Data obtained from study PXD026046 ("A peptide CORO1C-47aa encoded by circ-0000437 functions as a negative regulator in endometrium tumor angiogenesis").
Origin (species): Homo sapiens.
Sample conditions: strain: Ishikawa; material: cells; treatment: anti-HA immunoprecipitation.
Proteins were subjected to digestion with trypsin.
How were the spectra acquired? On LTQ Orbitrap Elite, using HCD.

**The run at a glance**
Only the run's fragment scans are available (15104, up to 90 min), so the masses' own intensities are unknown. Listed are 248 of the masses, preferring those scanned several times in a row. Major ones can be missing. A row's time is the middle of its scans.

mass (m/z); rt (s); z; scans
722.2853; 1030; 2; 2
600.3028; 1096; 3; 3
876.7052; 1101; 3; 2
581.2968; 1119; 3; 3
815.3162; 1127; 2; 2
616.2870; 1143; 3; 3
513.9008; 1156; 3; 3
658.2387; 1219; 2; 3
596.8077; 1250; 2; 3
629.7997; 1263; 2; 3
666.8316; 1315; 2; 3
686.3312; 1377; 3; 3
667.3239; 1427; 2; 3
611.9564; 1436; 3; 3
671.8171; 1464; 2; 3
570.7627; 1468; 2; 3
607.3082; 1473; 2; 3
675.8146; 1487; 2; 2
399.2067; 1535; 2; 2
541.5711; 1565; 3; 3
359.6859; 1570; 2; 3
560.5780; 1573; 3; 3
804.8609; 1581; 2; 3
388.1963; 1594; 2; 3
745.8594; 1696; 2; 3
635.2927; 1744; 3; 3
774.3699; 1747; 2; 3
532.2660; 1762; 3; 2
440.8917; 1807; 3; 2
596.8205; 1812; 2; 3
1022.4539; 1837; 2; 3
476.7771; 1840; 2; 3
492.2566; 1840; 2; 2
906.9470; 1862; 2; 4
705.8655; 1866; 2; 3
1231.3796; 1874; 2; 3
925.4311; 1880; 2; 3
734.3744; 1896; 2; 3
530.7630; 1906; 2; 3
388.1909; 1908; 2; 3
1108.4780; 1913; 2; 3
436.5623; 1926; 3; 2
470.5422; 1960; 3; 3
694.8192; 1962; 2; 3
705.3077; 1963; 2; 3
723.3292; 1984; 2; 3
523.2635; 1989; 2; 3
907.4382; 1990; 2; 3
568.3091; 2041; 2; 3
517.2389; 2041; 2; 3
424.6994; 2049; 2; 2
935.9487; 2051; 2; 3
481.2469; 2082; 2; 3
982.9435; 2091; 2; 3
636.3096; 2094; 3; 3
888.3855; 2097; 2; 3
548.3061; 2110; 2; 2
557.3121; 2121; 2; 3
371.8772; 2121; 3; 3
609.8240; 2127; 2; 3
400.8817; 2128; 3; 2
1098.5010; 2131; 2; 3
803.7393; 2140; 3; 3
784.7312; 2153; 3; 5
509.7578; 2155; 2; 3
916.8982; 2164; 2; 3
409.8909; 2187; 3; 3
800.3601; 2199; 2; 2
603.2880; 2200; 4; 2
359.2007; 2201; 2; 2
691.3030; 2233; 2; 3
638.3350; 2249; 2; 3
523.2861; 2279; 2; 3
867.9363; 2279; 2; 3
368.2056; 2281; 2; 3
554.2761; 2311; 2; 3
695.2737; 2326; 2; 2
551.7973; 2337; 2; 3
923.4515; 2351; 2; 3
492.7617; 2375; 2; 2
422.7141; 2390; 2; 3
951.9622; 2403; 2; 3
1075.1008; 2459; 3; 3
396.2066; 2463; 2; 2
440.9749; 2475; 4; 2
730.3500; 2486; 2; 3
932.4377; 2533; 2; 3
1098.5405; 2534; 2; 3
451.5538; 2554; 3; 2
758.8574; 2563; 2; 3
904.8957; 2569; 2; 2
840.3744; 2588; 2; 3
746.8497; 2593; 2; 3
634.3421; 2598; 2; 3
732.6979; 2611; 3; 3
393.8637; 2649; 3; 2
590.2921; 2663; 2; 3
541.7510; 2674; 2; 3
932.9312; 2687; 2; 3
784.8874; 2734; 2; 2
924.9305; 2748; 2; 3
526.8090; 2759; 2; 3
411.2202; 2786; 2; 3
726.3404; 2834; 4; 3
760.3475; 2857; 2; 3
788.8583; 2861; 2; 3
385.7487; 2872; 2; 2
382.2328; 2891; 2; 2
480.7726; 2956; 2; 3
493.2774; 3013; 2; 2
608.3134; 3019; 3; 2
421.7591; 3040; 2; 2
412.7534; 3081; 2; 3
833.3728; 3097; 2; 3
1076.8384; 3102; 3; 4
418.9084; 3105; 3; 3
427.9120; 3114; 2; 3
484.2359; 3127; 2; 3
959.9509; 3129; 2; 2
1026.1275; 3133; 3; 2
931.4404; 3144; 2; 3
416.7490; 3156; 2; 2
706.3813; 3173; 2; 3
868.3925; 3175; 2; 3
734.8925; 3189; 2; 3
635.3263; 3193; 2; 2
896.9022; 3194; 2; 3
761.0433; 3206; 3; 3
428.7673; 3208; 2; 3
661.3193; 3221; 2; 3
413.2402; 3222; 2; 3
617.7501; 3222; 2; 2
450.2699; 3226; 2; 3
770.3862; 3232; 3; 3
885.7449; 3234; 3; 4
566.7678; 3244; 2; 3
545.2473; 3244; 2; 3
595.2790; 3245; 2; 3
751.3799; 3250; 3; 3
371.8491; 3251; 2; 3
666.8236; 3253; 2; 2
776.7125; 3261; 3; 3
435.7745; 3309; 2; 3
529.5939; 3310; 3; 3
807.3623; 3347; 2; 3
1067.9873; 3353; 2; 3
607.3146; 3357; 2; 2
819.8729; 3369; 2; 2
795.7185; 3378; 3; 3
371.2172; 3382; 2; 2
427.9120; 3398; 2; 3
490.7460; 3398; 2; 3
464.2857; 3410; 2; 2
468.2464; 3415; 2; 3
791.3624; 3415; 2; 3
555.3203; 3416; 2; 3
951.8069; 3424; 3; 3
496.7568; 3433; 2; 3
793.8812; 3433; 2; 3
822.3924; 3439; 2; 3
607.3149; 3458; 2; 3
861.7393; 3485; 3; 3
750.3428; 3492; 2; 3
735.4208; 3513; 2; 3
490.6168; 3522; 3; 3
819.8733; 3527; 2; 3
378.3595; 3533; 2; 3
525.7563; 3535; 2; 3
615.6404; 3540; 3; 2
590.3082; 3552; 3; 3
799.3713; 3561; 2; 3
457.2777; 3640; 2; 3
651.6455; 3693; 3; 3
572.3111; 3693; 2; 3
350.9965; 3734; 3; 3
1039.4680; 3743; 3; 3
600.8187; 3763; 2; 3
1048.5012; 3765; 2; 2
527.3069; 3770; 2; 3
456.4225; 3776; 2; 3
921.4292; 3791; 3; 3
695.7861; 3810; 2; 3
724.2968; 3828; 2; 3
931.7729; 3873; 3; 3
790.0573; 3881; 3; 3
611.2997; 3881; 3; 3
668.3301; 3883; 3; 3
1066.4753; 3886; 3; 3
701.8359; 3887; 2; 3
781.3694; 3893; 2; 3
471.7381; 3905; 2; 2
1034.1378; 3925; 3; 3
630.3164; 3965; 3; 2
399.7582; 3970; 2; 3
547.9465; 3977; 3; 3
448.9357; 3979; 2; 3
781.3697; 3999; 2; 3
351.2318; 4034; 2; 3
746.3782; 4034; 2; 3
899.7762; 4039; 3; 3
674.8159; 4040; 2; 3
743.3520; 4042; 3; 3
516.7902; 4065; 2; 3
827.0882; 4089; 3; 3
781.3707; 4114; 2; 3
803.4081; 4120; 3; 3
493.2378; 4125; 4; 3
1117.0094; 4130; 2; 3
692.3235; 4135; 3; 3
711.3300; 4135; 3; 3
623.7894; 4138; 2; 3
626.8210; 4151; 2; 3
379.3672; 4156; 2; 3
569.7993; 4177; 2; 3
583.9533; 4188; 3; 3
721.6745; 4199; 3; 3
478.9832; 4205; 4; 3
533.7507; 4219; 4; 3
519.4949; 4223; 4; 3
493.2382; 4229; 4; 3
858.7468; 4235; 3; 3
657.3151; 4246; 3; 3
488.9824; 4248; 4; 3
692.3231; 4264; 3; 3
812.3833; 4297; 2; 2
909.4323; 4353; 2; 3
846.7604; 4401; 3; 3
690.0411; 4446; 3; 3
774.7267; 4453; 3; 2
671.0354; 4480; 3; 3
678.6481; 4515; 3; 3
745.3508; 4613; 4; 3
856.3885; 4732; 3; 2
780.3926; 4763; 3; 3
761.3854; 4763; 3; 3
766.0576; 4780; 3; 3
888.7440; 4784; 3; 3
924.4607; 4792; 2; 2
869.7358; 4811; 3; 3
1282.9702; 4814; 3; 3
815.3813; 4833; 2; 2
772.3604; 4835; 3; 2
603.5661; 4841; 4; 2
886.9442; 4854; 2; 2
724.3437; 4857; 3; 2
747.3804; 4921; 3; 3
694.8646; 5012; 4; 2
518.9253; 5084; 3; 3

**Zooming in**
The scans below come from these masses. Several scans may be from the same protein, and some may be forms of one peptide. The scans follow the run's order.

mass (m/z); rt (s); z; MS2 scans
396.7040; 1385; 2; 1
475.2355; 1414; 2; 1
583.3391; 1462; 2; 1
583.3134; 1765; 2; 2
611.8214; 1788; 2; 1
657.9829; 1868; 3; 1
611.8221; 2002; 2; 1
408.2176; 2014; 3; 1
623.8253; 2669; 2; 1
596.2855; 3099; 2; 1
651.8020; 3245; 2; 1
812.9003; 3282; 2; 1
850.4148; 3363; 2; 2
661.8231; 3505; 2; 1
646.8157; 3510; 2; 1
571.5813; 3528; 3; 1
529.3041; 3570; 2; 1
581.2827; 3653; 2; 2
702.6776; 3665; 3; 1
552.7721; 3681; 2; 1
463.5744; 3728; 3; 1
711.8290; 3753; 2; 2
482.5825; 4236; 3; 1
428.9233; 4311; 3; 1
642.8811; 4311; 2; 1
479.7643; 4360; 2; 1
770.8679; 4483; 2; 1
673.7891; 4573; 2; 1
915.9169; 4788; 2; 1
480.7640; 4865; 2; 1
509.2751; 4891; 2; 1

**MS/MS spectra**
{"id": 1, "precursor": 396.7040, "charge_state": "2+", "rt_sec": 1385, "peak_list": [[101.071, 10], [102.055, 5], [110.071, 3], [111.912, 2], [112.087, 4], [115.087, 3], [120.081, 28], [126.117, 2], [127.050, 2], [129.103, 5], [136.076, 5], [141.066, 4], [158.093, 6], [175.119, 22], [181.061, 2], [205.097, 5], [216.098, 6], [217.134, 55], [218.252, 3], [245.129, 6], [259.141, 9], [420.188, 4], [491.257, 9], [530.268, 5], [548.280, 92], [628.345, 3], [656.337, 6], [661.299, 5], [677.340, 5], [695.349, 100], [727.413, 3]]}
Proposed sequence: PFGSQTR, very high, 98%
Source protein: LIM domain only protein 7 (LMO7, Q8WWI1) (or a close relative)
Peak identities: 175.119 -> y(1); 491.257 -> y(4); 548.280 -> y(5); 695.349 -> y(6); 245.129 -> b(2); 158.093 -> y(1)-NH3; 259.141 -> y(2)-NH3; 530.268 -> y(5)-H2O; 677.340 -> y(6)-H2O; 217.134 -> a(2); 205.097 -> internal FG; 216.098 -> internal SQ; 420.188 -> internal FGSQ; 101.071 -> Imm-Q; 112.087 -> Imm-R-NH3; 120.081 -> Imm-F

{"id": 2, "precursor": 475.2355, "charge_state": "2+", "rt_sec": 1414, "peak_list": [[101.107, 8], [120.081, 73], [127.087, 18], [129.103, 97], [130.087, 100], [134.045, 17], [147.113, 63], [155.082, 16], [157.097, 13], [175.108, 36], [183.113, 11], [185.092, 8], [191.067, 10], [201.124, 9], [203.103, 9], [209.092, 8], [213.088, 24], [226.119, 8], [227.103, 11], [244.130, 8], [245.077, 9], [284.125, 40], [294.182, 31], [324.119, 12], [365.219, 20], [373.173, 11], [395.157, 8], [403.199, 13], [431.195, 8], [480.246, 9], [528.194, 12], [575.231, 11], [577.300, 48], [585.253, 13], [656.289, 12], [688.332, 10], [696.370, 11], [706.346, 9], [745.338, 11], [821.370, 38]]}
Proposed sequence: KDEPDAFK, very high, 99%
Source protein: Prolyl 4-hydroxylase subunit alpha-1 (P4HA1, P13674)
Peak identities: 147.113 -> y(1); 294.182 -> y(2); 365.219 -> y(3); 480.246 -> y(4); 577.300 -> y(5); 706.346 -> y(6); 821.370 -> y(7); 244.130 -> b(2); 373.173 -> b(3); 585.253 -> b(5); 656.289 -> b(6); 129.103 -> y(1)-H2O; 130.087 -> y(1)-NH3; 688.332 -> y(6)-H2O; 226.119 -> b(2)-H2O; 227.103 -> b(2)-NH3; 284.125 -> b(5)-H2O++; 101.107 -> a(1); 185.092 -> internal PD-CO; 213.088 -> internal PD; 245.077 -> internal DE; 431.195 -> internal PDAF; 120.081 -> Imm-F

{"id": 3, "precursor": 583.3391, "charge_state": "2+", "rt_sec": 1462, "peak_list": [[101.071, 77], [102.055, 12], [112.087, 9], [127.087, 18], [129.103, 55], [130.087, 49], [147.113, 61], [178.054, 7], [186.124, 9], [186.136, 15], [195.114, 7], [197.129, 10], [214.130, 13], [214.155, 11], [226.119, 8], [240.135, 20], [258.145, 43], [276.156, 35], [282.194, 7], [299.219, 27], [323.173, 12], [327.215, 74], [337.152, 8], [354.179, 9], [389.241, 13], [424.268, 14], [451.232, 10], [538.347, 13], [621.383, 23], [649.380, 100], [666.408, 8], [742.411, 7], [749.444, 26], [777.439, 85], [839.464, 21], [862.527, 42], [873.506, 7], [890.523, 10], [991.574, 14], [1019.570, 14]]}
Proposed sequence: (cam)-RLPPQQIEK, high, 90%
Source protein: F-actin-capping protein subunit beta (CAPZB, P47756)
Peak identities: 147.113 -> y(1); 276.156 -> y(2); 389.241 -> y(3); 742.411 -> y(6); 839.464 -> y(7); 214.130 -> b(1); 327.215 -> b(2); 424.268 -> b(3); 649.380 -> b(5); 777.439 -> b(6); 890.523 -> b(7); 1019.570 -> b(8); 129.103 -> y(1)-H2O; 130.087 -> y(1)-NH3; 258.145 -> y(2)-H2O; 186.136 -> a(1); 299.219 -> a(2); 621.383 -> a(5); 749.444 -> a(6); 862.527 -> a(7); 991.574 -> a(8); 195.114 -> internal PP; 226.119 -> internal PQ; 323.173 -> internal PPQ; 354.179 -> internal PQQ; 451.232 -> internal PPQQ; 101.071 -> Imm-Q; 102.055 -> Imm-E; 112.087 -> Imm-R-NH3

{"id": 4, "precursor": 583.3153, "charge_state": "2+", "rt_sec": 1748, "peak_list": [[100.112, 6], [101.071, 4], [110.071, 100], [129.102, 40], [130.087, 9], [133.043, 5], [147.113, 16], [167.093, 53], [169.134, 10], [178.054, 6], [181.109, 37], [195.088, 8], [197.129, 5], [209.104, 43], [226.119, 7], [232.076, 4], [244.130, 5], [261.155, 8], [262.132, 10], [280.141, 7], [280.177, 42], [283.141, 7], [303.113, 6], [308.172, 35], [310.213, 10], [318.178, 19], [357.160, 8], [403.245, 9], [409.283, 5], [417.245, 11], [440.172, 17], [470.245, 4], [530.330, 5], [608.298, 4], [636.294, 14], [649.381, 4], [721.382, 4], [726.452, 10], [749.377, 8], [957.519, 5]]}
Proposed sequence: HAAC(cam)PVLVGNK, high, 90%
Source protein: Prolyl 4-hydroxylase subunit alpha-1 (P4HA1, P13674)
Peak identities: 147.113 -> y(1); 261.155 -> y(2); 318.178 -> y(3); 417.245 -> y(4); 530.330 -> y(5); 726.452 -> y(7); 957.519 -> y(9); 209.104 -> b(2); 280.141 -> b(3); 440.172 -> b(4); 636.294 -> b(6); 749.377 -> b(7); 129.102 -> y(1)-H2O; 130.087 -> y(1)-NH3; 244.130 -> y(2)-NH3; 262.132 -> b(3)-H2O; 181.109 -> a(2); 608.298 -> a(6); 721.382 -> a(7); 169.134 -> internal PV-CO; 197.129 -> internal PV; 232.076 -> internal AC(cam); 303.113 -> internal AAC(cam); 310.213 -> internal PVL; 357.160 -> internal C(cam)PV; 409.283 -> internal PVLV; 470.245 -> internal C(cam)PVL; 110.071 -> Imm-H; 133.043 -> Imm-C(cam)

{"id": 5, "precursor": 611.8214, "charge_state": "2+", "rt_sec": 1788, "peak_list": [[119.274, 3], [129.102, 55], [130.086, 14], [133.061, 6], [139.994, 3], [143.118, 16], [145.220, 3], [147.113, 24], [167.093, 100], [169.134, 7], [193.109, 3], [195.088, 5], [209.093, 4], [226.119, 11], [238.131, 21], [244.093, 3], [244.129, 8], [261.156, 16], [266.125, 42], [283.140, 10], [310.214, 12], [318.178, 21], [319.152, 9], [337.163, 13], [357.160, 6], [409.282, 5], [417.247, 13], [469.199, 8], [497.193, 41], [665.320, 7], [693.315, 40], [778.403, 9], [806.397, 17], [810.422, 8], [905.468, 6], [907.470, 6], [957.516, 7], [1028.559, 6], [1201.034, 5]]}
Compared with scan 4, this peptide measures about 57.01 Da heavier. Shared peaks include scan 4's y(1), y(2), y(3), y(4) and y(9). Moved by the same mass: scan 4's b(3) to 337.163, b(4) to 497.193, b(6) to 693.315, b(7) to 806.397.
Proposed sequence: (cam)-HAAC(cam)PVLVGNK, moderate, 80%; alternatively H(cam)AAC(cam)PVLVGNK, very low, 10%
Source protein: Prolyl 4-hydroxylase subunit alpha-1 (P4HA1, P13674)
Peak identities for the first candidate: 147.113 -> y(1); 261.156 -> y(2); 318.178 -> y(3); 417.247 -> y(4); 957.516 -> y(9); 1028.559 -> y(10); 195.088 -> b(1); 266.125 -> b(2); 337.163 -> b(3); 497.193 -> b(4); 693.315 -> b(6); 806.397 -> b(7); 905.468 -> b(8); 129.102 -> y(1)-H2O; 130.086 -> y(1)-NH3; 244.129 -> y(2)-NH3; 319.152 -> b(3)-H2O; 167.093 -> a(1); 238.131 -> a(2); 469.199 -> a(4); 665.320 -> a(6); 778.403 -> a(7); 310.214 -> internal PVL; 357.160 -> internal C(cam)PV; 409.282 -> internal PVLV

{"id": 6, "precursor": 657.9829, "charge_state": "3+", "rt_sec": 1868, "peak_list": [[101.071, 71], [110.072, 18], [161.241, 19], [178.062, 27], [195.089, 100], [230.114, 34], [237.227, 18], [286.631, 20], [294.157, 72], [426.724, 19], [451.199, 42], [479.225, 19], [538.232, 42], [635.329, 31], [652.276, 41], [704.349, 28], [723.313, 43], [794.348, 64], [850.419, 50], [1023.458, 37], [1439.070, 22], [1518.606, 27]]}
Proposed sequence: GHVLGNGSQVTQAANSGC(cam)SK, very high, 99%
Source protein: Leucine zipper protein 1 (LUZP1, Q86V48)
Peak identities: 451.199 -> y(4); 538.232 -> y(5); 652.276 -> y(6); 723.313 -> y(7); 794.348 -> y(8); 1023.458 -> y(10); 195.089 -> b(2); 294.157 -> b(3); 635.329 -> b(7); 850.419 -> b(9); 704.349 -> b(8)-H2O; 230.114 -> internal TQ; 101.071 -> Imm-Q; 110.072 -> Imm-H

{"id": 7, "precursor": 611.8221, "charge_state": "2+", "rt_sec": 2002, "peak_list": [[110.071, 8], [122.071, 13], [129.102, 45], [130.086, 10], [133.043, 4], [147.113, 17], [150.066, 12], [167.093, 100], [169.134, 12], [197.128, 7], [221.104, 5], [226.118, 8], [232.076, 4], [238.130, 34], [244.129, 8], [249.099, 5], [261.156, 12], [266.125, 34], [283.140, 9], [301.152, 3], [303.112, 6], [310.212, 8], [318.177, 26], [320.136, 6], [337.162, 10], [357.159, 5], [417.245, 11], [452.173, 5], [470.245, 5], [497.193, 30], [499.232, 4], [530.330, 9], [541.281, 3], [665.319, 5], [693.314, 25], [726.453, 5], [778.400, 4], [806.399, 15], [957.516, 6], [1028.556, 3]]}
Relative to scan 4, the neutral mass is about 57.01 Da heavier. Recurring here: that scan's y(1), y(2), y(3), y(4), y(5), y(7) and y(9). Shifted by that mass: scan 4's b(2) to 266.125, b(3) to 337.162, b(4) to 497.193, b(6) to 693.314, b(7) to 806.399.
Proposed sequence: (cam)-HAAC(cam)PVLVGNK, moderate, 75%; alternatively H(cam)AAC(cam)PVLVGNK, very low, 10%
Source protein: Prolyl 4-hydroxylase subunit alpha-1 (P4HA1, P13674)
Peak identities for the first candidate: 147.113 -> y(1); 261.156 -> y(2); 318.177 -> y(3); 417.245 -> y(4); 530.330 -> y(5); 726.453 -> y(7); 957.516 -> y(9); 1028.556 -> y(10); 266.125 -> b(2); 337.162 -> b(3); 497.193 -> b(4); 693.314 -> b(6); 806.399 -> b(7); 129.102 -> y(1)-H2O; 130.086 -> y(1)-NH3; 244.129 -> y(2)-NH3; 301.152 -> y(3)-NH3; 167.093 -> a(1); 238.130 -> a(2); 665.319 -> a(6); 778.400 -> a(7); 169.134 -> internal PV-CO; 197.128 -> internal PV; 232.076 -> internal AC(cam); 303.112 -> internal AAC(cam); 310.212 -> internal PVL; 357.159 -> internal C(cam)PV; 470.245 -> internal C(cam)PVL; 110.071 -> Imm-H; 133.043 -> Imm-C(cam)

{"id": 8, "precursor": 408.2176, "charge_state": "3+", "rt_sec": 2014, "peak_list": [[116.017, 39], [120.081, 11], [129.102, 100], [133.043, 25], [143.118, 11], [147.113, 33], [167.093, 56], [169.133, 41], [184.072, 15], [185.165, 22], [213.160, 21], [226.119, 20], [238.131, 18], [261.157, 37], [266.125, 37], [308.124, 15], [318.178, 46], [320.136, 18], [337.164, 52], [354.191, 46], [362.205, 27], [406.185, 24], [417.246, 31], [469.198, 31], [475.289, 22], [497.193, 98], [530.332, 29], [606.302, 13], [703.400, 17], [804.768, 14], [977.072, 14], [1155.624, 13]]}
Relative to scan 4, this peptide measures about 57.01 Da heavier. Shared peaks include that scan's y(1), y(2), y(3), y(4) and y(5). Shifted by that mass: scan 4's b(2) to 266.125, b(3) to 337.164, b(4) to 497.193.
Proposed sequence: (cam)-HAAC(cam)PVLVGNK, low, 55%; alternatively H(cam)AAC(cam)PVLVGNK, very low, 20%
Source protein: Prolyl 4-hydroxylase subunit alpha-1 (P4HA1, P13674), if the peptide is right
Peak identities for the first candidate: 147.113 -> y(1); 261.157 -> y(2); 318.178 -> y(3); 417.246 -> y(4); 530.332 -> y(5); 266.125 -> b(2); 337.164 -> b(3); 497.193 -> b(4); 129.102 -> y(1)-H2O; 167.093 -> a(1); 238.131 -> a(2); 469.198 -> a(4); 185.165 -> internal VL-CO; 213.160 -> internal VL; 133.043 -> Imm-C(cam)

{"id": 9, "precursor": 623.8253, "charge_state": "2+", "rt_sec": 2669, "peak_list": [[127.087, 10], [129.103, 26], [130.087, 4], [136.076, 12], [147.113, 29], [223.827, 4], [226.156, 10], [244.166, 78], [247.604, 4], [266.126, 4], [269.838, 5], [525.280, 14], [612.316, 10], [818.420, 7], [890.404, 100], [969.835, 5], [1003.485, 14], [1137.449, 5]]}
Proposed sequence: (cam)-RPVDSYDIPK, low, 60%; alternatively RPVD(cam)SYDIPK, very low, 10%
Source protein: LIM domain only protein 7 (LMO7, Q8WWI1), if the peptide is right
Peak identities for the first candidate: 147.113 -> y(1); 244.166 -> y(2); 525.280 -> b(4); 612.316 -> b(5); 890.404 -> b(7); 1003.485 -> b(8); 129.103 -> y(1)-H2O; 130.087 -> y(1)-NH3; 226.156 -> y(2)-H2O; 136.076 -> Imm-Y

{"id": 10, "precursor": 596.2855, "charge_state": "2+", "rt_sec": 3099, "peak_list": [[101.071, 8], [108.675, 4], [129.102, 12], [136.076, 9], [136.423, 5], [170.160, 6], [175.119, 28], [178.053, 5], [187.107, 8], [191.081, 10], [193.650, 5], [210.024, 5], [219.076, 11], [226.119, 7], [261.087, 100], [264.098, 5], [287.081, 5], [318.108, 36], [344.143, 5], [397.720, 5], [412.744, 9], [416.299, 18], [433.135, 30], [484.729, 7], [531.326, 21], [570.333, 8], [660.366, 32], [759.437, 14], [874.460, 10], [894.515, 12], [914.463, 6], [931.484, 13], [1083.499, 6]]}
Proposed sequence: YN(-nh3)GDVEDIKR, moderate, 75%
Source protein: LIM domain only protein 7 (LMO7, Q8WWI1), if the peptide is right
Peak identities: 175.119 -> y(1); 416.299 -> y(3); 531.326 -> y(4); 660.366 -> y(5); 759.437 -> y(6); 874.460 -> y(7); 931.484 -> y(8); 261.087 -> b(2); 318.108 -> b(3); 433.135 -> b(4); 914.463 -> y(8)-NH3; 344.143 -> internal DVE; 136.076 -> Imm-Y

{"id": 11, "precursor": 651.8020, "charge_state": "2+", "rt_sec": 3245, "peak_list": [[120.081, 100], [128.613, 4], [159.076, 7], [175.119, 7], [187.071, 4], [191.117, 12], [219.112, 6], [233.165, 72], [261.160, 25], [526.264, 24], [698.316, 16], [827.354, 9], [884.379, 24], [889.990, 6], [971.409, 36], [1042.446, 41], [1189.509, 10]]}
Proposed sequence: LFASGEGDYSTR, very high, 99%
Source protein: Prolyl 4-hydroxylase subunit alpha-1 (P4HA1, P13674)
Peak identities: 175.119 -> y(1); 526.264 -> y(4); 698.316 -> y(6); 827.354 -> y(7); 884.379 -> y(8); 971.409 -> y(9); 1042.446 -> y(10); 1189.509 -> y(11); 261.160 -> b(2); 233.165 -> a(2); 159.076 -> internal AS; 187.071 -> internal GE; 191.117 -> internal FA-CO; 219.112 -> internal FA; 120.081 -> Imm-F

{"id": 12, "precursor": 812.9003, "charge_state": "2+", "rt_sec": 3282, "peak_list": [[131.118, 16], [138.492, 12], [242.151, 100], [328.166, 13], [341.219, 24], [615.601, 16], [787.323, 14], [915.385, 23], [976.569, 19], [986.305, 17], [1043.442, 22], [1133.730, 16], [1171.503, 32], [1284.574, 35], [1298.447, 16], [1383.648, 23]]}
Proposed sequence: IQVLQQQADD(-h2o)AEER, very low, 15%; alternatively IQVLQQQAD(-h2o)DAEER, very low, 15%
Source protein: Isoform 2 of Tropomyosin alpha-3 chain (TPM3, P06753-2) (or a close relative), if the peptide is right
Peak identities for the first candidate: 787.323 -> y(7); 915.385 -> y(8); 1043.442 -> y(9); 1171.503 -> y(10); 1284.574 -> y(11); 1383.648 -> y(12); 242.151 -> b(2); 341.219 -> b(3)

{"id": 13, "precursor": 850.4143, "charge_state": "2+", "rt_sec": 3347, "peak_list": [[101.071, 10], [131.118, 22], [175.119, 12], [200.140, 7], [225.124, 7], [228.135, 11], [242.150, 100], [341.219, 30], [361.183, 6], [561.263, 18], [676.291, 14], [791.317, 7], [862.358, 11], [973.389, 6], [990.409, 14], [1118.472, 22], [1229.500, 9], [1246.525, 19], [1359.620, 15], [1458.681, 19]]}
Proposed sequence: IQVLQQQADDAEE(cam)R, moderate, 65%; alternatively IQVLQQQADDAE(cam)ER, very low, 5%
Source protein: Isoform 2 of Tropomyosin alpha-3 chain (TPM3, P06753-2) (or a close relative), if the peptide is right
Peak identities for the first candidate: 175.119 -> y(1); 361.183 -> y(2); 561.263 -> y(4); 676.291 -> y(5); 791.317 -> y(6); 862.358 -> y(7); 990.409 -> y(8); 1118.472 -> y(9); 1246.525 -> y(10); 1359.620 -> y(11); 1458.681 -> y(12); 242.150 -> b(2); 341.219 -> b(3); 973.389 -> y(8)-NH3; 1229.500 -> y(10)-NH3; 225.124 -> b(2)-NH3; 200.140 -> internal QV-CO; 228.135 -> internal QV; 101.071 -> Imm-Q

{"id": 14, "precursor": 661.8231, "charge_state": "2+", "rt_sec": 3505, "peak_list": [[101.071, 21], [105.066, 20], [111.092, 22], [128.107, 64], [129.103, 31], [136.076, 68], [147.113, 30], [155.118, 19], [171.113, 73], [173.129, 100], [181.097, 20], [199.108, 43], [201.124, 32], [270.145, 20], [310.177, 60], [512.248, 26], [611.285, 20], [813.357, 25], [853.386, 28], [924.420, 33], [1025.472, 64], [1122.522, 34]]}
Proposed sequence: VTPTANQWDYK, very high, 99%
Source protein: Inositol 1,4,5-trisphosphate-gated calcium channel ITPR3 (ITPR3, Q14573)
Peak identities: 147.113 -> y(1); 310.177 -> y(2); 611.285 -> y(4); 853.386 -> y(6); 924.420 -> y(7); 1025.472 -> y(8); 1122.522 -> y(9); 201.124 -> b(2); 129.103 -> y(1)-H2O; 173.129 -> a(2); 171.113 -> internal TP-CO; 181.097 -> internal TP-H2O; 199.108 -> internal TP; 270.145 -> internal PTA; 512.248 -> internal PTANQ; 101.071 -> Imm-Q; 136.076 -> Imm-Y

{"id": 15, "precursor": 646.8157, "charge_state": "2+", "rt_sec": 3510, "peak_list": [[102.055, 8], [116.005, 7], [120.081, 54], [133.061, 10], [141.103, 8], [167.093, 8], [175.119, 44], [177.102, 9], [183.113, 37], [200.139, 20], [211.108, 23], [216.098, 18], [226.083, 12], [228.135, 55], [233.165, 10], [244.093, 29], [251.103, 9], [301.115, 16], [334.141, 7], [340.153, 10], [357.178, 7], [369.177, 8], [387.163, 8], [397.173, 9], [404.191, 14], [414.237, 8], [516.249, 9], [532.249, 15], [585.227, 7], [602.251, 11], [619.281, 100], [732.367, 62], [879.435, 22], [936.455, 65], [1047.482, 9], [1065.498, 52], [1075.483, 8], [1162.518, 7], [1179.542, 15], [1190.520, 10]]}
Proposed sequence: LNEGFISQNDR, very high, 99%
Source protein: Inositol 1,4,5-trisphosphate-gated calcium channel ITPR3 (ITPR3, Q14573)
Peak identities: 175.119 -> y(1); 404.191 -> y(3); 532.249 -> y(4); 619.281 -> y(5); 732.367 -> y(6); 879.435 -> y(7); 936.455 -> y(8); 1065.498 -> y(9); 1179.542 -> y(10); 228.135 -> b(2); 357.178 -> b(3); 387.163 -> y(3)-NH3; 602.251 -> y(5)-NH3; 1047.482 -> y(9)-H2O; 1162.518 -> y(10)-NH3; 211.108 -> b(2)-NH3; 340.153 -> b(3)-NH3; 397.173 -> b(4)-NH3; 200.139 -> a(2); 216.098 -> internal SQ; 226.083 -> internal NE-H2O; 244.093 -> internal NE; 301.115 -> internal NEG; 334.141 -> internal EGF; 102.055 -> Imm-E; 120.081 -> Imm-F

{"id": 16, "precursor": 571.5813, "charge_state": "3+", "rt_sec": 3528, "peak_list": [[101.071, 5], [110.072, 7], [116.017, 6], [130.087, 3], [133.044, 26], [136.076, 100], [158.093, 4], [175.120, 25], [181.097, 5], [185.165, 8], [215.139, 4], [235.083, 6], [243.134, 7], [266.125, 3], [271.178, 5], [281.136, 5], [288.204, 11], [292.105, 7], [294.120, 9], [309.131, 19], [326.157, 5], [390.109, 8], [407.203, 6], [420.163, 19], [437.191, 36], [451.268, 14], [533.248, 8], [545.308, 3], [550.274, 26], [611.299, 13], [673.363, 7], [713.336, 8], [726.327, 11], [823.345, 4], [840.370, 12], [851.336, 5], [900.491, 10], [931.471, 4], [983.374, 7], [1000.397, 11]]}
Proposed sequence: (cam)-NHQLYC(cam)NDC(cam)YLR, moderate, 65%; alternatively NH(cam)QLYC(cam)NDC(cam)YLR, very low, 10%
Source protein: LIM domain only protein 7 (LMO7, Q8WWI1), if the peptide is right
Peak identities for the first candidate: 175.120 -> y(1); 288.204 -> y(2); 451.268 -> y(3); 611.299 -> y(4); 726.327 -> y(5); 840.370 -> y(6); 1000.397 -> y(7); 309.131 -> b(2); 437.191 -> b(3); 550.274 -> b(4); 713.336 -> b(5); 158.093 -> y(1)-NH3; 271.178 -> y(2)-NH3; 823.345 -> y(6)-NH3; 983.374 -> y(7)-NH3; 292.105 -> b(2)-NH3; 420.163 -> b(3)-NH3; 533.248 -> b(4)-NH3; 281.136 -> a(2); 266.125 -> internal HQ; 390.109 -> internal C(cam)ND; 101.071 -> Imm-Q; 110.072 -> Imm-H; 133.044 -> Imm-C(cam); 136.076 -> Imm-Y

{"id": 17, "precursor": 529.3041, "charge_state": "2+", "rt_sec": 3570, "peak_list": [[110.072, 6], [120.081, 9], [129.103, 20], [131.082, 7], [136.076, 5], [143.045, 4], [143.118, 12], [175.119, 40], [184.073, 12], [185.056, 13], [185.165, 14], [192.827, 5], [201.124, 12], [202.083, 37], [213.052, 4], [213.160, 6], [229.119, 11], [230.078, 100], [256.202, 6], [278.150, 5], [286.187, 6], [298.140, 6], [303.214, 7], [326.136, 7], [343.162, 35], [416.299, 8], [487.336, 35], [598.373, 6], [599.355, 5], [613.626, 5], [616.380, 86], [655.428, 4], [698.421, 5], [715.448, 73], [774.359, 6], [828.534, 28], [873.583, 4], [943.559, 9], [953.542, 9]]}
Proposed sequence: NDLVEALKR, very high, 99%
Source protein: F-actin-capping protein subunit beta (CAPZB, P47756)
Peak identities: 175.119 -> y(1); 303.214 -> y(2); 416.299 -> y(3); 487.336 -> y(4); 616.380 -> y(5); 715.448 -> y(6); 828.534 -> y(7); 943.559 -> y(8); 230.078 -> b(2); 343.162 -> b(3); 286.187 -> y(2)-NH3; 598.373 -> y(5)-H2O; 599.355 -> y(5)-NH3; 698.421 -> y(6)-NH3; 213.052 -> b(2)-NH3; 326.136 -> b(3)-NH3; 202.083 -> a(2); 185.165 -> internal LV-CO; 201.124 -> internal DL-CO; 213.160 -> internal LV; 229.119 -> internal DL

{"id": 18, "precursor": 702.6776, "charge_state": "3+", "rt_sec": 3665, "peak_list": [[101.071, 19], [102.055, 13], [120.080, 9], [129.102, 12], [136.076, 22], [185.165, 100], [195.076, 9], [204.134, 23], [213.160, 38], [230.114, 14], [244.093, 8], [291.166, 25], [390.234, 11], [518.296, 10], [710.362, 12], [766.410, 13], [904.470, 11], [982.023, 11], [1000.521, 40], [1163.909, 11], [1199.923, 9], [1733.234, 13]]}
Proposed sequence: IVETQNEEYPHTFQVSGK, high, 90%
Source protein: FYVE, RhoGEF and PH domain-containing protein 4 (FGD4, Q96M96)
Peak identities: 204.134 -> y(2); 291.166 -> y(3); 390.234 -> y(4); 518.296 -> y(5); 766.410 -> y(7); 1000.521 -> y(9); 213.160 -> b(2); 129.102 -> y(1)-H2O; 185.165 -> a(2); 230.114 -> internal TQ; 244.093 -> internal NE; 710.362 -> internal PHTFQV; 101.071 -> Imm-Q; 102.055 -> Imm-E; 120.080 -> Imm-F; 136.076 -> Imm-Y

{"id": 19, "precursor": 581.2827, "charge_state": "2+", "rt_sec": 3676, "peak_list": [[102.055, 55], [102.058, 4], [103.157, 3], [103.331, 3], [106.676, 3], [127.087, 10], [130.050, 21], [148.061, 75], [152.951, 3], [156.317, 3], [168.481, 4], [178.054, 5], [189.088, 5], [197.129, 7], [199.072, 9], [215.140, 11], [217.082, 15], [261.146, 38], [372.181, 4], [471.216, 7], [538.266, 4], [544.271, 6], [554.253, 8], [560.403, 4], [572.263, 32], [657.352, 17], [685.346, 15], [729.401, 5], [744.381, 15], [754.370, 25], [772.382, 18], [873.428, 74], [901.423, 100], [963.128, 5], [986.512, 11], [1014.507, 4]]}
Proposed sequence: (cam)-RPC(cam)TLSELE, moderate, 70%
Source protein: Prolyl 4-hydroxylase subunit alpha-1 (P4HA1, P13674), if the peptide is right
Peak identities: 148.061 -> y(1); 261.146 -> y(2); 471.216 -> b(3); 572.263 -> b(4); 685.346 -> b(5); 772.382 -> b(6); 901.423 -> b(7); 1014.507 -> b(8); 130.050 -> y(1)-H2O; 372.181 -> y(3)-H2O; 554.253 -> b(4)-H2O; 754.370 -> b(6)-H2O; 544.271 -> a(4); 657.352 -> a(5); 744.381 -> a(6); 873.428 -> a(7); 986.512 -> a(8); 189.088 -> internal SE-CO; 197.129 -> internal TL-H2O; 199.072 -> internal SE-H2O; 215.140 -> internal TL; 217.082 -> internal SE; 102.055 -> Imm-E

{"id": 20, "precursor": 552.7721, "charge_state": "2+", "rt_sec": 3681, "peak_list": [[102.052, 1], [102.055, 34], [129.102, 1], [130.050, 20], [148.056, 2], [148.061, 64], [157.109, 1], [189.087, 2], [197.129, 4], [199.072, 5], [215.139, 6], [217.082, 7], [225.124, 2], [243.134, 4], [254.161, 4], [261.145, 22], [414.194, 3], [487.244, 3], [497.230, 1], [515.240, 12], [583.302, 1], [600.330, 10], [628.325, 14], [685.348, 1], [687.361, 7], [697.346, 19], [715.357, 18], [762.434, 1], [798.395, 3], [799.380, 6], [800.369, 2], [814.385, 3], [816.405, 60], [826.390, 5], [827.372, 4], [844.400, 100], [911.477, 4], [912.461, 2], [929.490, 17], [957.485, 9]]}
Proposed sequence: RPC(cam)TLSELE, very high, 99%
Source protein: Prolyl 4-hydroxylase subunit alpha-1 (P4HA1, P13674)
Peak identities: 148.061 -> y(1); 261.145 -> y(2); 254.161 -> b(2); 414.194 -> b(3); 515.240 -> b(4); 628.325 -> b(5); 715.357 -> b(6); 844.400 -> b(7); 957.485 -> b(8); 130.050 -> y(1)-H2O; 243.134 -> y(2)-H2O; 497.230 -> b(4)-H2O; 697.346 -> b(6)-H2O; 826.390 -> b(7)-H2O; 827.372 -> b(7)-NH3; 487.244 -> a(4); 600.330 -> a(5); 687.361 -> a(6); 816.405 -> a(7); 929.490 -> a(8); 189.087 -> internal SE-CO; 197.129 -> internal TL-H2O; 199.072 -> internal SE-H2O; 215.139 -> internal TL; 217.082 -> internal SE; 102.055 -> Imm-E

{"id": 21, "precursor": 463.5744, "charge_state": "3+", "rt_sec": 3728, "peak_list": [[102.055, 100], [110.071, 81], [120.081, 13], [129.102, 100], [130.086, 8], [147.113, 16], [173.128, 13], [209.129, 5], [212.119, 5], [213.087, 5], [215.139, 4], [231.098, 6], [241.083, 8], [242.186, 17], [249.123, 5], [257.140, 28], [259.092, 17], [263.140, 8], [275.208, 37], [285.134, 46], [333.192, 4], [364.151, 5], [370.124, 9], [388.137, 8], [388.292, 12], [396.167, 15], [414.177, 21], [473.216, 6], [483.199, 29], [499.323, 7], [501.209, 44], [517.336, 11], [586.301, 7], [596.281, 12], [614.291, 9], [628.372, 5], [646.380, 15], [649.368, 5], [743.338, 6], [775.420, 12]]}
Proposed sequence: HFESLEEELKK, very high, 99%
Source protein: Leucine zipper protein 1 (LUZP1, Q86V48)
Peak identities: 147.113 -> y(1); 275.208 -> y(2); 388.292 -> y(3); 517.336 -> y(4); 646.380 -> y(5); 775.420 -> y(6); 285.134 -> b(2); 414.177 -> b(3); 501.209 -> b(4); 614.291 -> b(5); 743.338 -> b(6); 129.102 -> y(1)-H2O; 130.086 -> y(1)-NH3; 499.323 -> y(4)-H2O; 628.372 -> y(5)-H2O; 396.167 -> b(3)-H2O; 483.199 -> b(4)-H2O; 596.281 -> b(5)-H2O; 257.140 -> a(2); 473.216 -> a(4); 586.301 -> a(5); 231.098 -> internal EE-CO; 241.083 -> internal EE-H2O; 242.186 -> internal LK; 259.092 -> internal EE; 364.151 -> internal FES; 370.124 -> internal EEE-H2O; 388.137 -> internal EEE; 102.055 -> Imm-E; 110.071 -> Imm-H; 120.081 -> Imm-F

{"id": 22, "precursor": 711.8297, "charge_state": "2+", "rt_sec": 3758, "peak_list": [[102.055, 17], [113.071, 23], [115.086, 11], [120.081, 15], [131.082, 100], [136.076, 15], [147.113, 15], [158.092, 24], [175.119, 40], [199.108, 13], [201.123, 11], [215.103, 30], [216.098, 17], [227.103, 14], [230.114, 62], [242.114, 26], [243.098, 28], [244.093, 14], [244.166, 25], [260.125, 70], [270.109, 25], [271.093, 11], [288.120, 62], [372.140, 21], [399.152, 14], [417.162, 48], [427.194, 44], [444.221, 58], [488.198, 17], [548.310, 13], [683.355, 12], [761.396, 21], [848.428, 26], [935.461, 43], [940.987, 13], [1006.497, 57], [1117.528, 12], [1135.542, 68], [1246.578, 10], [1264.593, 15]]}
Proposed sequence: (cam)-TEEASSGFLPGDR, low, 60%; alternatively TE(cam)EASSGFLPGDR, very low, 15%
Source protein: LIM domain only protein 7 (LMO7, Q8WWI1), if the peptide is right
Peak identities for the first candidate: 175.119 -> y(1); 444.221 -> y(4); 761.396 -> y(7); 848.428 -> y(8); 935.461 -> y(9); 1006.497 -> y(10); 1135.542 -> y(11); 1264.593 -> y(12); 288.120 -> b(2); 417.162 -> b(3); 488.198 -> b(4); 158.092 -> y(1)-NH3; 427.194 -> y(4)-NH3; 1117.528 -> y(11)-H2O; 1246.578 -> y(12)-H2O; 270.109 -> b(2)-H2O; 399.152 -> b(3)-H2O; 131.082 -> a(1); 260.125 -> a(2); 102.055 -> Imm-E; 120.081 -> Imm-F

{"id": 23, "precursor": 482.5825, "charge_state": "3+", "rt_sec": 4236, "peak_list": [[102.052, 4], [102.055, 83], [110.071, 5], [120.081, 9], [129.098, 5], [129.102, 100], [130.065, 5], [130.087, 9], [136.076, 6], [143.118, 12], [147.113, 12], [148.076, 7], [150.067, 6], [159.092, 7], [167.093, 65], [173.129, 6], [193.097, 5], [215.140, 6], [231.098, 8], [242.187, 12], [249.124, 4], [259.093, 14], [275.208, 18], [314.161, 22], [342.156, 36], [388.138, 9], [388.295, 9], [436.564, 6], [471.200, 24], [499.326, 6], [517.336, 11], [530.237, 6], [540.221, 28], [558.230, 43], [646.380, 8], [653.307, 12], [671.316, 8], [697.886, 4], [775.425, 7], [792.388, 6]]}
Against scan 21, this peptide measures about 57.02 Da heavier. Recurring here: that scan's y(1), y(2), y(3), y(4), y(5) and y(6). Shifted by that mass: that scan's b(2) to 342.156, b(3) to 471.200, b(4) to 558.230, b(5) to 671.316.
Proposed sequence: (cam)-HFESLEEELKK, low, 50%; alternatively H(cam)FESLEEELKK, very low, 20%
Source protein: Leucine zipper protein 1 (LUZP1, Q86V48), if the peptide is right
Peak identities for the first candidate: 147.113 -> y(1); 275.208 -> y(2); 388.295 -> y(3); 517.336 -> y(4); 646.380 -> y(5); 775.425 -> y(6); 342.156 -> b(2); 471.200 -> b(3); 558.230 -> b(4); 671.316 -> b(5); 129.102 -> y(1)-H2O; 130.087 -> y(1)-NH3; 499.326 -> y(4)-H2O; 540.221 -> b(4)-H2O; 653.307 -> b(5)-H2O; 167.093 -> a(1); 314.161 -> a(2); 530.237 -> a(4); 231.098 -> internal EE-CO; 242.187 -> internal LK; 259.093 -> internal EE; 388.138 -> internal EEE; 102.055 -> Imm-E; 110.071 -> Imm-H; 120.081 -> Imm-F

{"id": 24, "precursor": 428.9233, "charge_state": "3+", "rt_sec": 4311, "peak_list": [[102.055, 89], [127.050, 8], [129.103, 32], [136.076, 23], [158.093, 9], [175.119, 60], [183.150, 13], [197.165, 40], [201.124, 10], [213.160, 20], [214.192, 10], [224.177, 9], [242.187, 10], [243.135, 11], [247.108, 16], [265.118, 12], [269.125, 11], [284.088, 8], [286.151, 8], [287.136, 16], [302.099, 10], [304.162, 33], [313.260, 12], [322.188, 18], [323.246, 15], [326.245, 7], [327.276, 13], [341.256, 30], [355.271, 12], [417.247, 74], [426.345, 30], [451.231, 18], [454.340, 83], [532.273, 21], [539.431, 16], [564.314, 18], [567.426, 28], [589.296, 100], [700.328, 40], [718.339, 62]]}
Proposed sequence: KLVIIEGDLER, very high, 99%
Source protein: Isoform 2 of Tropomyosin alpha-3 chain (TPM3, P06753-2) (or a close relative)
Peak identities: 175.119 -> y(1); 304.162 -> y(2); 417.247 -> y(3); 532.273 -> y(4); 589.296 -> y(5); 718.339 -> y(6); 242.187 -> b(2); 341.256 -> b(3); 454.340 -> b(4); 567.426 -> b(5); 158.093 -> y(1)-NH3; 286.151 -> y(2)-H2O; 287.136 -> y(2)-NH3; 700.328 -> y(6)-H2O; 224.177 -> b(2)-H2O; 323.246 -> b(3)-H2O; 214.192 -> a(2); 313.260 -> a(3); 426.345 -> a(4); 539.431 -> a(5); 213.160 -> internal LV; 243.135 -> internal IE; 284.088 -> internal EGD-H2O; 302.099 -> internal EGD; 326.245 -> internal LVI; 102.055 -> Imm-E

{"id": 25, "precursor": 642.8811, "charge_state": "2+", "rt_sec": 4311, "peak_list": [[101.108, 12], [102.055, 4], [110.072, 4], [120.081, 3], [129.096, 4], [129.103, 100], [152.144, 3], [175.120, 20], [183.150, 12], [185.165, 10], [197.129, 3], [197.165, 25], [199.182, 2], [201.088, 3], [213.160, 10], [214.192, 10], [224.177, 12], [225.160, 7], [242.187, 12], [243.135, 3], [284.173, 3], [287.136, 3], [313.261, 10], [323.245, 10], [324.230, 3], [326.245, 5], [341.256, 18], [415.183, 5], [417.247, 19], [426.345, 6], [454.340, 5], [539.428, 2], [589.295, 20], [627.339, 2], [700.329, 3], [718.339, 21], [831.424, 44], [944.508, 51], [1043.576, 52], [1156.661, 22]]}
The same neutral mass as scan 24, in a different charge state and at about the same time. Recurring here: that scan's b(2), b(3), b(4), y(1), y(3), y(5) and y(6).
Proposed sequence: KLVIIEGDLER, very high, 99%
Source protein: Isoform 2 of Tropomyosin alpha-3 chain (TPM3, P06753-2) (or a close relative)
Peak identities: 175.120 -> y(1); 417.247 -> y(3); 589.295 -> y(5); 718.339 -> y(6); 831.424 -> y(7); 944.508 -> y(8); 1043.576 -> y(9); 1156.661 -> y(10); 242.187 -> b(2); 341.256 -> b(3); 454.340 -> b(4); 287.136 -> y(2)-NH3; 700.329 -> y(6)-H2O; 224.177 -> b(2)-H2O; 225.160 -> b(2)-NH3; 323.245 -> b(3)-H2O; 324.230 -> b(3)-NH3; 101.108 -> a(1); 214.192 -> a(2); 313.261 -> a(3); 426.345 -> a(4); 185.165 -> internal LV-CO; 213.160 -> internal LV; 243.135 -> internal IE; 326.245 -> internal LVI; 415.183 -> internal IEGD; 102.055 -> Imm-E

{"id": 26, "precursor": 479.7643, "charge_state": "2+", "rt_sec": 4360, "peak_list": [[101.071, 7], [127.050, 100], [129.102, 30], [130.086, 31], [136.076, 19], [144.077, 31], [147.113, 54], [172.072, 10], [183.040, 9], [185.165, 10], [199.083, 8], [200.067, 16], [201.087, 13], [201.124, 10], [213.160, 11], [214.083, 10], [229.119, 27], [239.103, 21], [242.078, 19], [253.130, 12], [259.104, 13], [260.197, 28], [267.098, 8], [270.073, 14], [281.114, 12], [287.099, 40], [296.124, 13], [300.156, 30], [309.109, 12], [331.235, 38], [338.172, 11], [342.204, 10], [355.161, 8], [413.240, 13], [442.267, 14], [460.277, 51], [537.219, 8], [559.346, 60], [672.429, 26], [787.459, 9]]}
Proposed sequence: (cam)-NDLVEALK, high, 90%
Source protein: F-actin-capping protein subunit beta (CAPZB, P47756)
Peak identities: 147.113 -> y(1); 260.197 -> y(2); 331.235 -> y(3); 460.277 -> y(4); 559.346 -> y(5); 672.429 -> y(6); 787.459 -> y(7); 172.072 -> b(1); 287.099 -> b(2); 129.102 -> y(1)-H2O; 130.086 -> y(1)-NH3; 442.267 -> y(4)-H2O; 270.073 -> b(2)-NH3; 144.077 -> a(1); 259.104 -> a(2); 185.165 -> internal LV-CO; 201.087 -> internal EA; 201.124 -> internal DL-CO; 213.160 -> internal LV; 229.119 -> internal DL; 300.156 -> internal VEA; 342.204 -> internal LVE; 413.240 -> internal LVEA

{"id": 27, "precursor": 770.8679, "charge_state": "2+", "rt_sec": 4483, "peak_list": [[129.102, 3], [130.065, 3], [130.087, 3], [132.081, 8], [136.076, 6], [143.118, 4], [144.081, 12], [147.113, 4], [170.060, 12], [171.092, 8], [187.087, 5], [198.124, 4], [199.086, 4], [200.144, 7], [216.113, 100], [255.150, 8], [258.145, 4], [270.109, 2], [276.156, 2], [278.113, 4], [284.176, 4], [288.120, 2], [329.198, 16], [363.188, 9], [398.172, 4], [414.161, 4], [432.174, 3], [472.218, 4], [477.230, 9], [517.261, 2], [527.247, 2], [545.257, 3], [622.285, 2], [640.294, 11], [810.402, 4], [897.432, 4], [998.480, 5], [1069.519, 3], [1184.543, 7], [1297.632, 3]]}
Proposed sequence: (cam)-WIDATSGIYNSEK, moderate, 80%
Source protein: LIM domain only protein 7 (LMO7, Q8WWI1), if the peptide is right
Peak identities: 147.113 -> y(1); 276.156 -> y(2); 363.188 -> y(3); 477.230 -> y(4); 640.294 -> y(5); 810.402 -> y(7); 897.432 -> y(8); 998.480 -> y(9); 1069.519 -> y(10); 1184.543 -> y(11); 1297.632 -> y(12); 472.218 -> b(3); 129.102 -> y(1)-H2O; 130.087 -> y(1)-NH3; 258.145 -> y(2)-H2O; 622.285 -> y(5)-H2O; 216.113 -> a(1); 329.198 -> a(2); 270.109 -> internal DAT-H2O; 278.113 -> internal YN; 288.120 -> internal DAT; 136.076 -> Imm-Y

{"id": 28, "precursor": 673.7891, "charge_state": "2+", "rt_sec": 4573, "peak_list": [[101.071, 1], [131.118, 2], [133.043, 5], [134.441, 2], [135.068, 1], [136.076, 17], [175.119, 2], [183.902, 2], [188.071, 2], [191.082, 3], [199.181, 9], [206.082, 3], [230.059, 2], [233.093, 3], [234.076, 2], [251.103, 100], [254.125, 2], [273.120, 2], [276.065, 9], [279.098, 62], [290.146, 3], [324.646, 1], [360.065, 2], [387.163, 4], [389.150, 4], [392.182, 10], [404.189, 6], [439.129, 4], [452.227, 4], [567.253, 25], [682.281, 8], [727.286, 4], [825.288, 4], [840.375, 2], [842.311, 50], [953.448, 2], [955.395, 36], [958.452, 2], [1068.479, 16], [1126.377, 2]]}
Proposed sequence: DYLLC(cam)DYNRD, very high, 99%
Source protein: F-actin-capping protein subunit beta (CAPZB, P47756)
Peak identities: 290.146 -> y(2); 404.189 -> y(3); 567.253 -> y(4); 682.281 -> y(5); 842.311 -> y(6); 955.395 -> y(7); 1068.479 -> y(8); 279.098 -> b(2); 392.182 -> b(3); 273.120 -> y(2)-NH3; 387.163 -> y(3)-NH3; 825.288 -> y(6)-NH3; 251.103 -> a(2); 276.065 -> internal C(cam)D; 389.150 -> internal LC(cam)D; 439.129 -> internal C(cam)DY; 133.043 -> Imm-C(cam); 136.076 -> Imm-Y

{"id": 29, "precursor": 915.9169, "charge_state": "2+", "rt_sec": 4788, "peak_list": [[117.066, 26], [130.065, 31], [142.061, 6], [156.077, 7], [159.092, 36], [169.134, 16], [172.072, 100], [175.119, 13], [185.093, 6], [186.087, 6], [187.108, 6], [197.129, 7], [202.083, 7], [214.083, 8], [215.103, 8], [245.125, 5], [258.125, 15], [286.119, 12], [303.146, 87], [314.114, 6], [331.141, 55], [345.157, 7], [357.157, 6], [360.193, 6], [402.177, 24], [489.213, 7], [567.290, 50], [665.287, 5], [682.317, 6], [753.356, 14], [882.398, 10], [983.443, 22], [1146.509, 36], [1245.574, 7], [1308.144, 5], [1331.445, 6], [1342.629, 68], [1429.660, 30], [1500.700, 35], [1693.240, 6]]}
Proposed sequence: (cam)-SWASPVYTEADGTFSR, low, 55%
Source protein: a variant or close relative of LIM domain only protein 7 (LMO7, Q8WWI1), if the peptide is right
Peak identities: 175.119 -> y(1); 567.290 -> y(5); 682.317 -> y(6); 753.356 -> y(7); 882.398 -> y(8); 983.443 -> y(9); 1146.509 -> y(10); 1245.574 -> y(11); 1342.629 -> y(12); 1429.660 -> y(13); 1500.700 -> y(14); 331.141 -> b(2); 402.177 -> b(3); 489.213 -> b(4); 245.125 -> y(2)-NH3; 665.287 -> y(6)-NH3; 117.066 -> a(1); 303.146 -> a(2); 169.134 -> internal PV-CO; 185.093 -> internal SP; 197.129 -> internal PV; 258.125 -> internal WA; 345.157 -> internal WAS; 360.193 -> internal PVY; 159.092 -> Imm-W

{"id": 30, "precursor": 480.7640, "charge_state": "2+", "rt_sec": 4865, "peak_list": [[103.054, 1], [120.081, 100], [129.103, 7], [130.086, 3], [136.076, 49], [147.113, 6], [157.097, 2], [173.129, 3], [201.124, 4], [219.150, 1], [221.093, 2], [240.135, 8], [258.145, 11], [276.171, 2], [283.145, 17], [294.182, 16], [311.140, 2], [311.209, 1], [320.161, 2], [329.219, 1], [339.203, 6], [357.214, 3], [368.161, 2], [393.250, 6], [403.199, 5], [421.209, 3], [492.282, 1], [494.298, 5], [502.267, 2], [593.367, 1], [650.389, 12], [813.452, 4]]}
Proposed sequence: FYGVTVFK, very high, 99%
Source protein: Prolyl 3-hydroxylase 1 (P3H1, Q32P28)
Peak identities: 147.113 -> y(1); 294.182 -> y(2); 393.250 -> y(3); 494.298 -> y(4); 593.367 -> y(5); 650.389 -> y(6); 813.452 -> y(7); 311.140 -> b(2); 368.161 -> b(3); 129.103 -> y(1)-H2O; 130.086 -> y(1)-NH3; 276.171 -> y(2)-H2O; 283.145 -> a(2); 157.097 -> internal GV; 173.129 -> internal VT-CO; 201.124 -> internal VT; 221.093 -> internal YG; 240.135 -> internal GVT-H2O; 258.145 -> internal GVT; 320.161 -> internal YGV; 357.214 -> internal GVTV; 421.209 -> internal YGVT; 120.081 -> Imm-F; 136.076 -> Imm-Y

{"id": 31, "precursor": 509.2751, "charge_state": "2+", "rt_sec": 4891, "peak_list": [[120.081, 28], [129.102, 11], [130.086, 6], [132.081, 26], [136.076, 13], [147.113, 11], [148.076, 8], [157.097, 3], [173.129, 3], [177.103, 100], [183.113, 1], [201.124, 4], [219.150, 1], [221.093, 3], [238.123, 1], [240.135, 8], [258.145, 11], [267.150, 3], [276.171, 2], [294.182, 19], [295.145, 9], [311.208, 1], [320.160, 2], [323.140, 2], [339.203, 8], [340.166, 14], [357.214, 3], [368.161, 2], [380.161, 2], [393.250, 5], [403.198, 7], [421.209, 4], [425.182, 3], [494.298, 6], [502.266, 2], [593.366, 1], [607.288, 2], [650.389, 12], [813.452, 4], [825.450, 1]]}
Compared with scan 30, the neutral mass is about 57.02 Da heavier. Shared peaks include that scan's y(1), y(2), y(3), y(4), y(5), y(6) and y(7). Shifted by that mass: that scan's b(2) to 368.161, b(3) to 425.182.
Proposed sequence: (cam)-FYGVTVFK, high, 90%
Source protein: Prolyl 3-hydroxylase 1 (P3H1, Q32P28)
Peak identities: 147.113 -> y(1); 294.182 -> y(2); 393.250 -> y(3); 494.298 -> y(4); 593.366 -> y(5); 650.389 -> y(6); 813.452 -> y(7); 368.161 -> b(2); 425.182 -> b(3); 129.102 -> y(1)-H2O; 130.086 -> y(1)-NH3; 276.171 -> y(2)-H2O; 607.288 -> b(5)-H2O; 177.103 -> a(1); 340.166 -> a(2); 157.097 -> internal GV; 173.129 -> internal VT-CO; 183.113 -> internal VT-H2O; 201.124 -> internal VT; 221.093 -> internal YG; 240.135 -> internal GVT-H2O; 258.145 -> internal GVT; 320.160 -> internal YGV; 357.214 -> internal GVTV; 421.209 -> internal YGVT; 120.081 -> Imm-F; 136.076 -> Imm-Y

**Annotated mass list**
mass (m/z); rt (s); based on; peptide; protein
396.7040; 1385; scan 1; PFGSQTR; LMO7 (or a close relative)
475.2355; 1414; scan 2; KDEPDAFK; P4HA1
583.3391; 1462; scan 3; (cam)-RLPPQQIEK; CAPZB
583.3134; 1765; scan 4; HAAC(cam)PVLVGNK; P4HA1
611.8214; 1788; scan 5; (cam)-HAAC(cam)PVLVGNK (site uncertain); P4HA1
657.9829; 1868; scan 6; GHVLGNGSQVTQAANSGC(cam)SK; LUZP1
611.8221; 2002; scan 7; (cam)-HAAC(cam)PVLVGNK (site uncertain); P4HA1
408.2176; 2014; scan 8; (cam)-HAAC(cam)PVLVGNK (uncertain); P4HA1, if the peptide is right
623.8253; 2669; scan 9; (cam)-RPVDSYDIPK (uncertain); LMO7, if the peptide is right
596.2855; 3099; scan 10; YN(-nh3)GDVEDIKR (uncertain); LMO7, if the peptide is right
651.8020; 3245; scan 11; LFASGEGDYSTR; P4HA1
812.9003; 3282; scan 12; IQVLQQQADD(-h2o)AEER (only a guess); TPM3 (or a close relative), if the peptide is right
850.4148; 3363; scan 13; IQVLQQQADDAEE(cam)R (uncertain); TPM3 (or a close relative), if the peptide is right
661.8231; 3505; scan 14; VTPTANQWDYK; ITPR3
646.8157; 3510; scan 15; LNEGFISQNDR; ITPR3
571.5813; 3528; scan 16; (cam)-NHQLYC(cam)NDC(cam)YLR (uncertain); LMO7, if the peptide is right
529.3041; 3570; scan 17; NDLVEALKR; CAPZB
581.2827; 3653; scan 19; (cam)-RPC(cam)TLSELE (uncertain); P4HA1, if the peptide is right
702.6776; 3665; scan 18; IVETQNEEYPHTFQVSGK; FGD4
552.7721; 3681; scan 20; RPC(cam)TLSELE; P4HA1
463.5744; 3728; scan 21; HFESLEEELKK; LUZP1
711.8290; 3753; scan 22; (cam)-TEEASSGFLPGDR (uncertain); LMO7, if the peptide is right
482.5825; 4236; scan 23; (cam)-HFESLEEELKK (uncertain); LUZP1, if the peptide is right
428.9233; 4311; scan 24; KLVIIEGDLER; TPM3 (or a close relative)
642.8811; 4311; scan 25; KLVIIEGDLER; TPM3 (or a close relative)
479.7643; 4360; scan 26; (cam)-NDLVEALK; CAPZB
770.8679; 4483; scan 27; (cam)-WIDATSGIYNSEK (uncertain); LMO7, if the peptide is right
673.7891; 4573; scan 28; DYLLC(cam)DYNRD; CAPZB
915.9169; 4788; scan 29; (cam)-SWASPVYTEADGTFSR (uncertain); a variant or close relative of LMO7, if the peptide is right
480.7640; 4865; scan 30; FYGVTVFK; P3H1
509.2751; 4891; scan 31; (cam)-FYGVTVFK; P3H1

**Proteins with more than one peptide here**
- Scans 2, 4, 5, 7, 11 and 20: 4 peptides of Prolyl 4-hydroxylase subunit alpha-1 (P4HA1, P13674). These scans cover residues 435-442, 488-510 and 526-534 of its 534 residues. Scans 8 and 19 may belong here too.
- Scans 3, 17, 26 and 28: 4 peptides of F-actin-capping protein subunit beta (CAPZB, P47756). These scans cover residues 15-23, 58-67 and 260-268 of its 272 residues.
- Scans 6 and 21: 2 peptides of Leucine zipper protein 1 (LUZP1, Q86V48). These scans cover residues 304-314 and 543-562 of its 1076 residues. Scan 23 may belong here too.
- Scans 14 and 15: 2 peptides of Inositol 1,4,5-trisphosphate-gated calcium channel ITPR3 (ITPR3, Q14573). These scans cover residues 459-469 and 1579-1589 of its 2671 residues.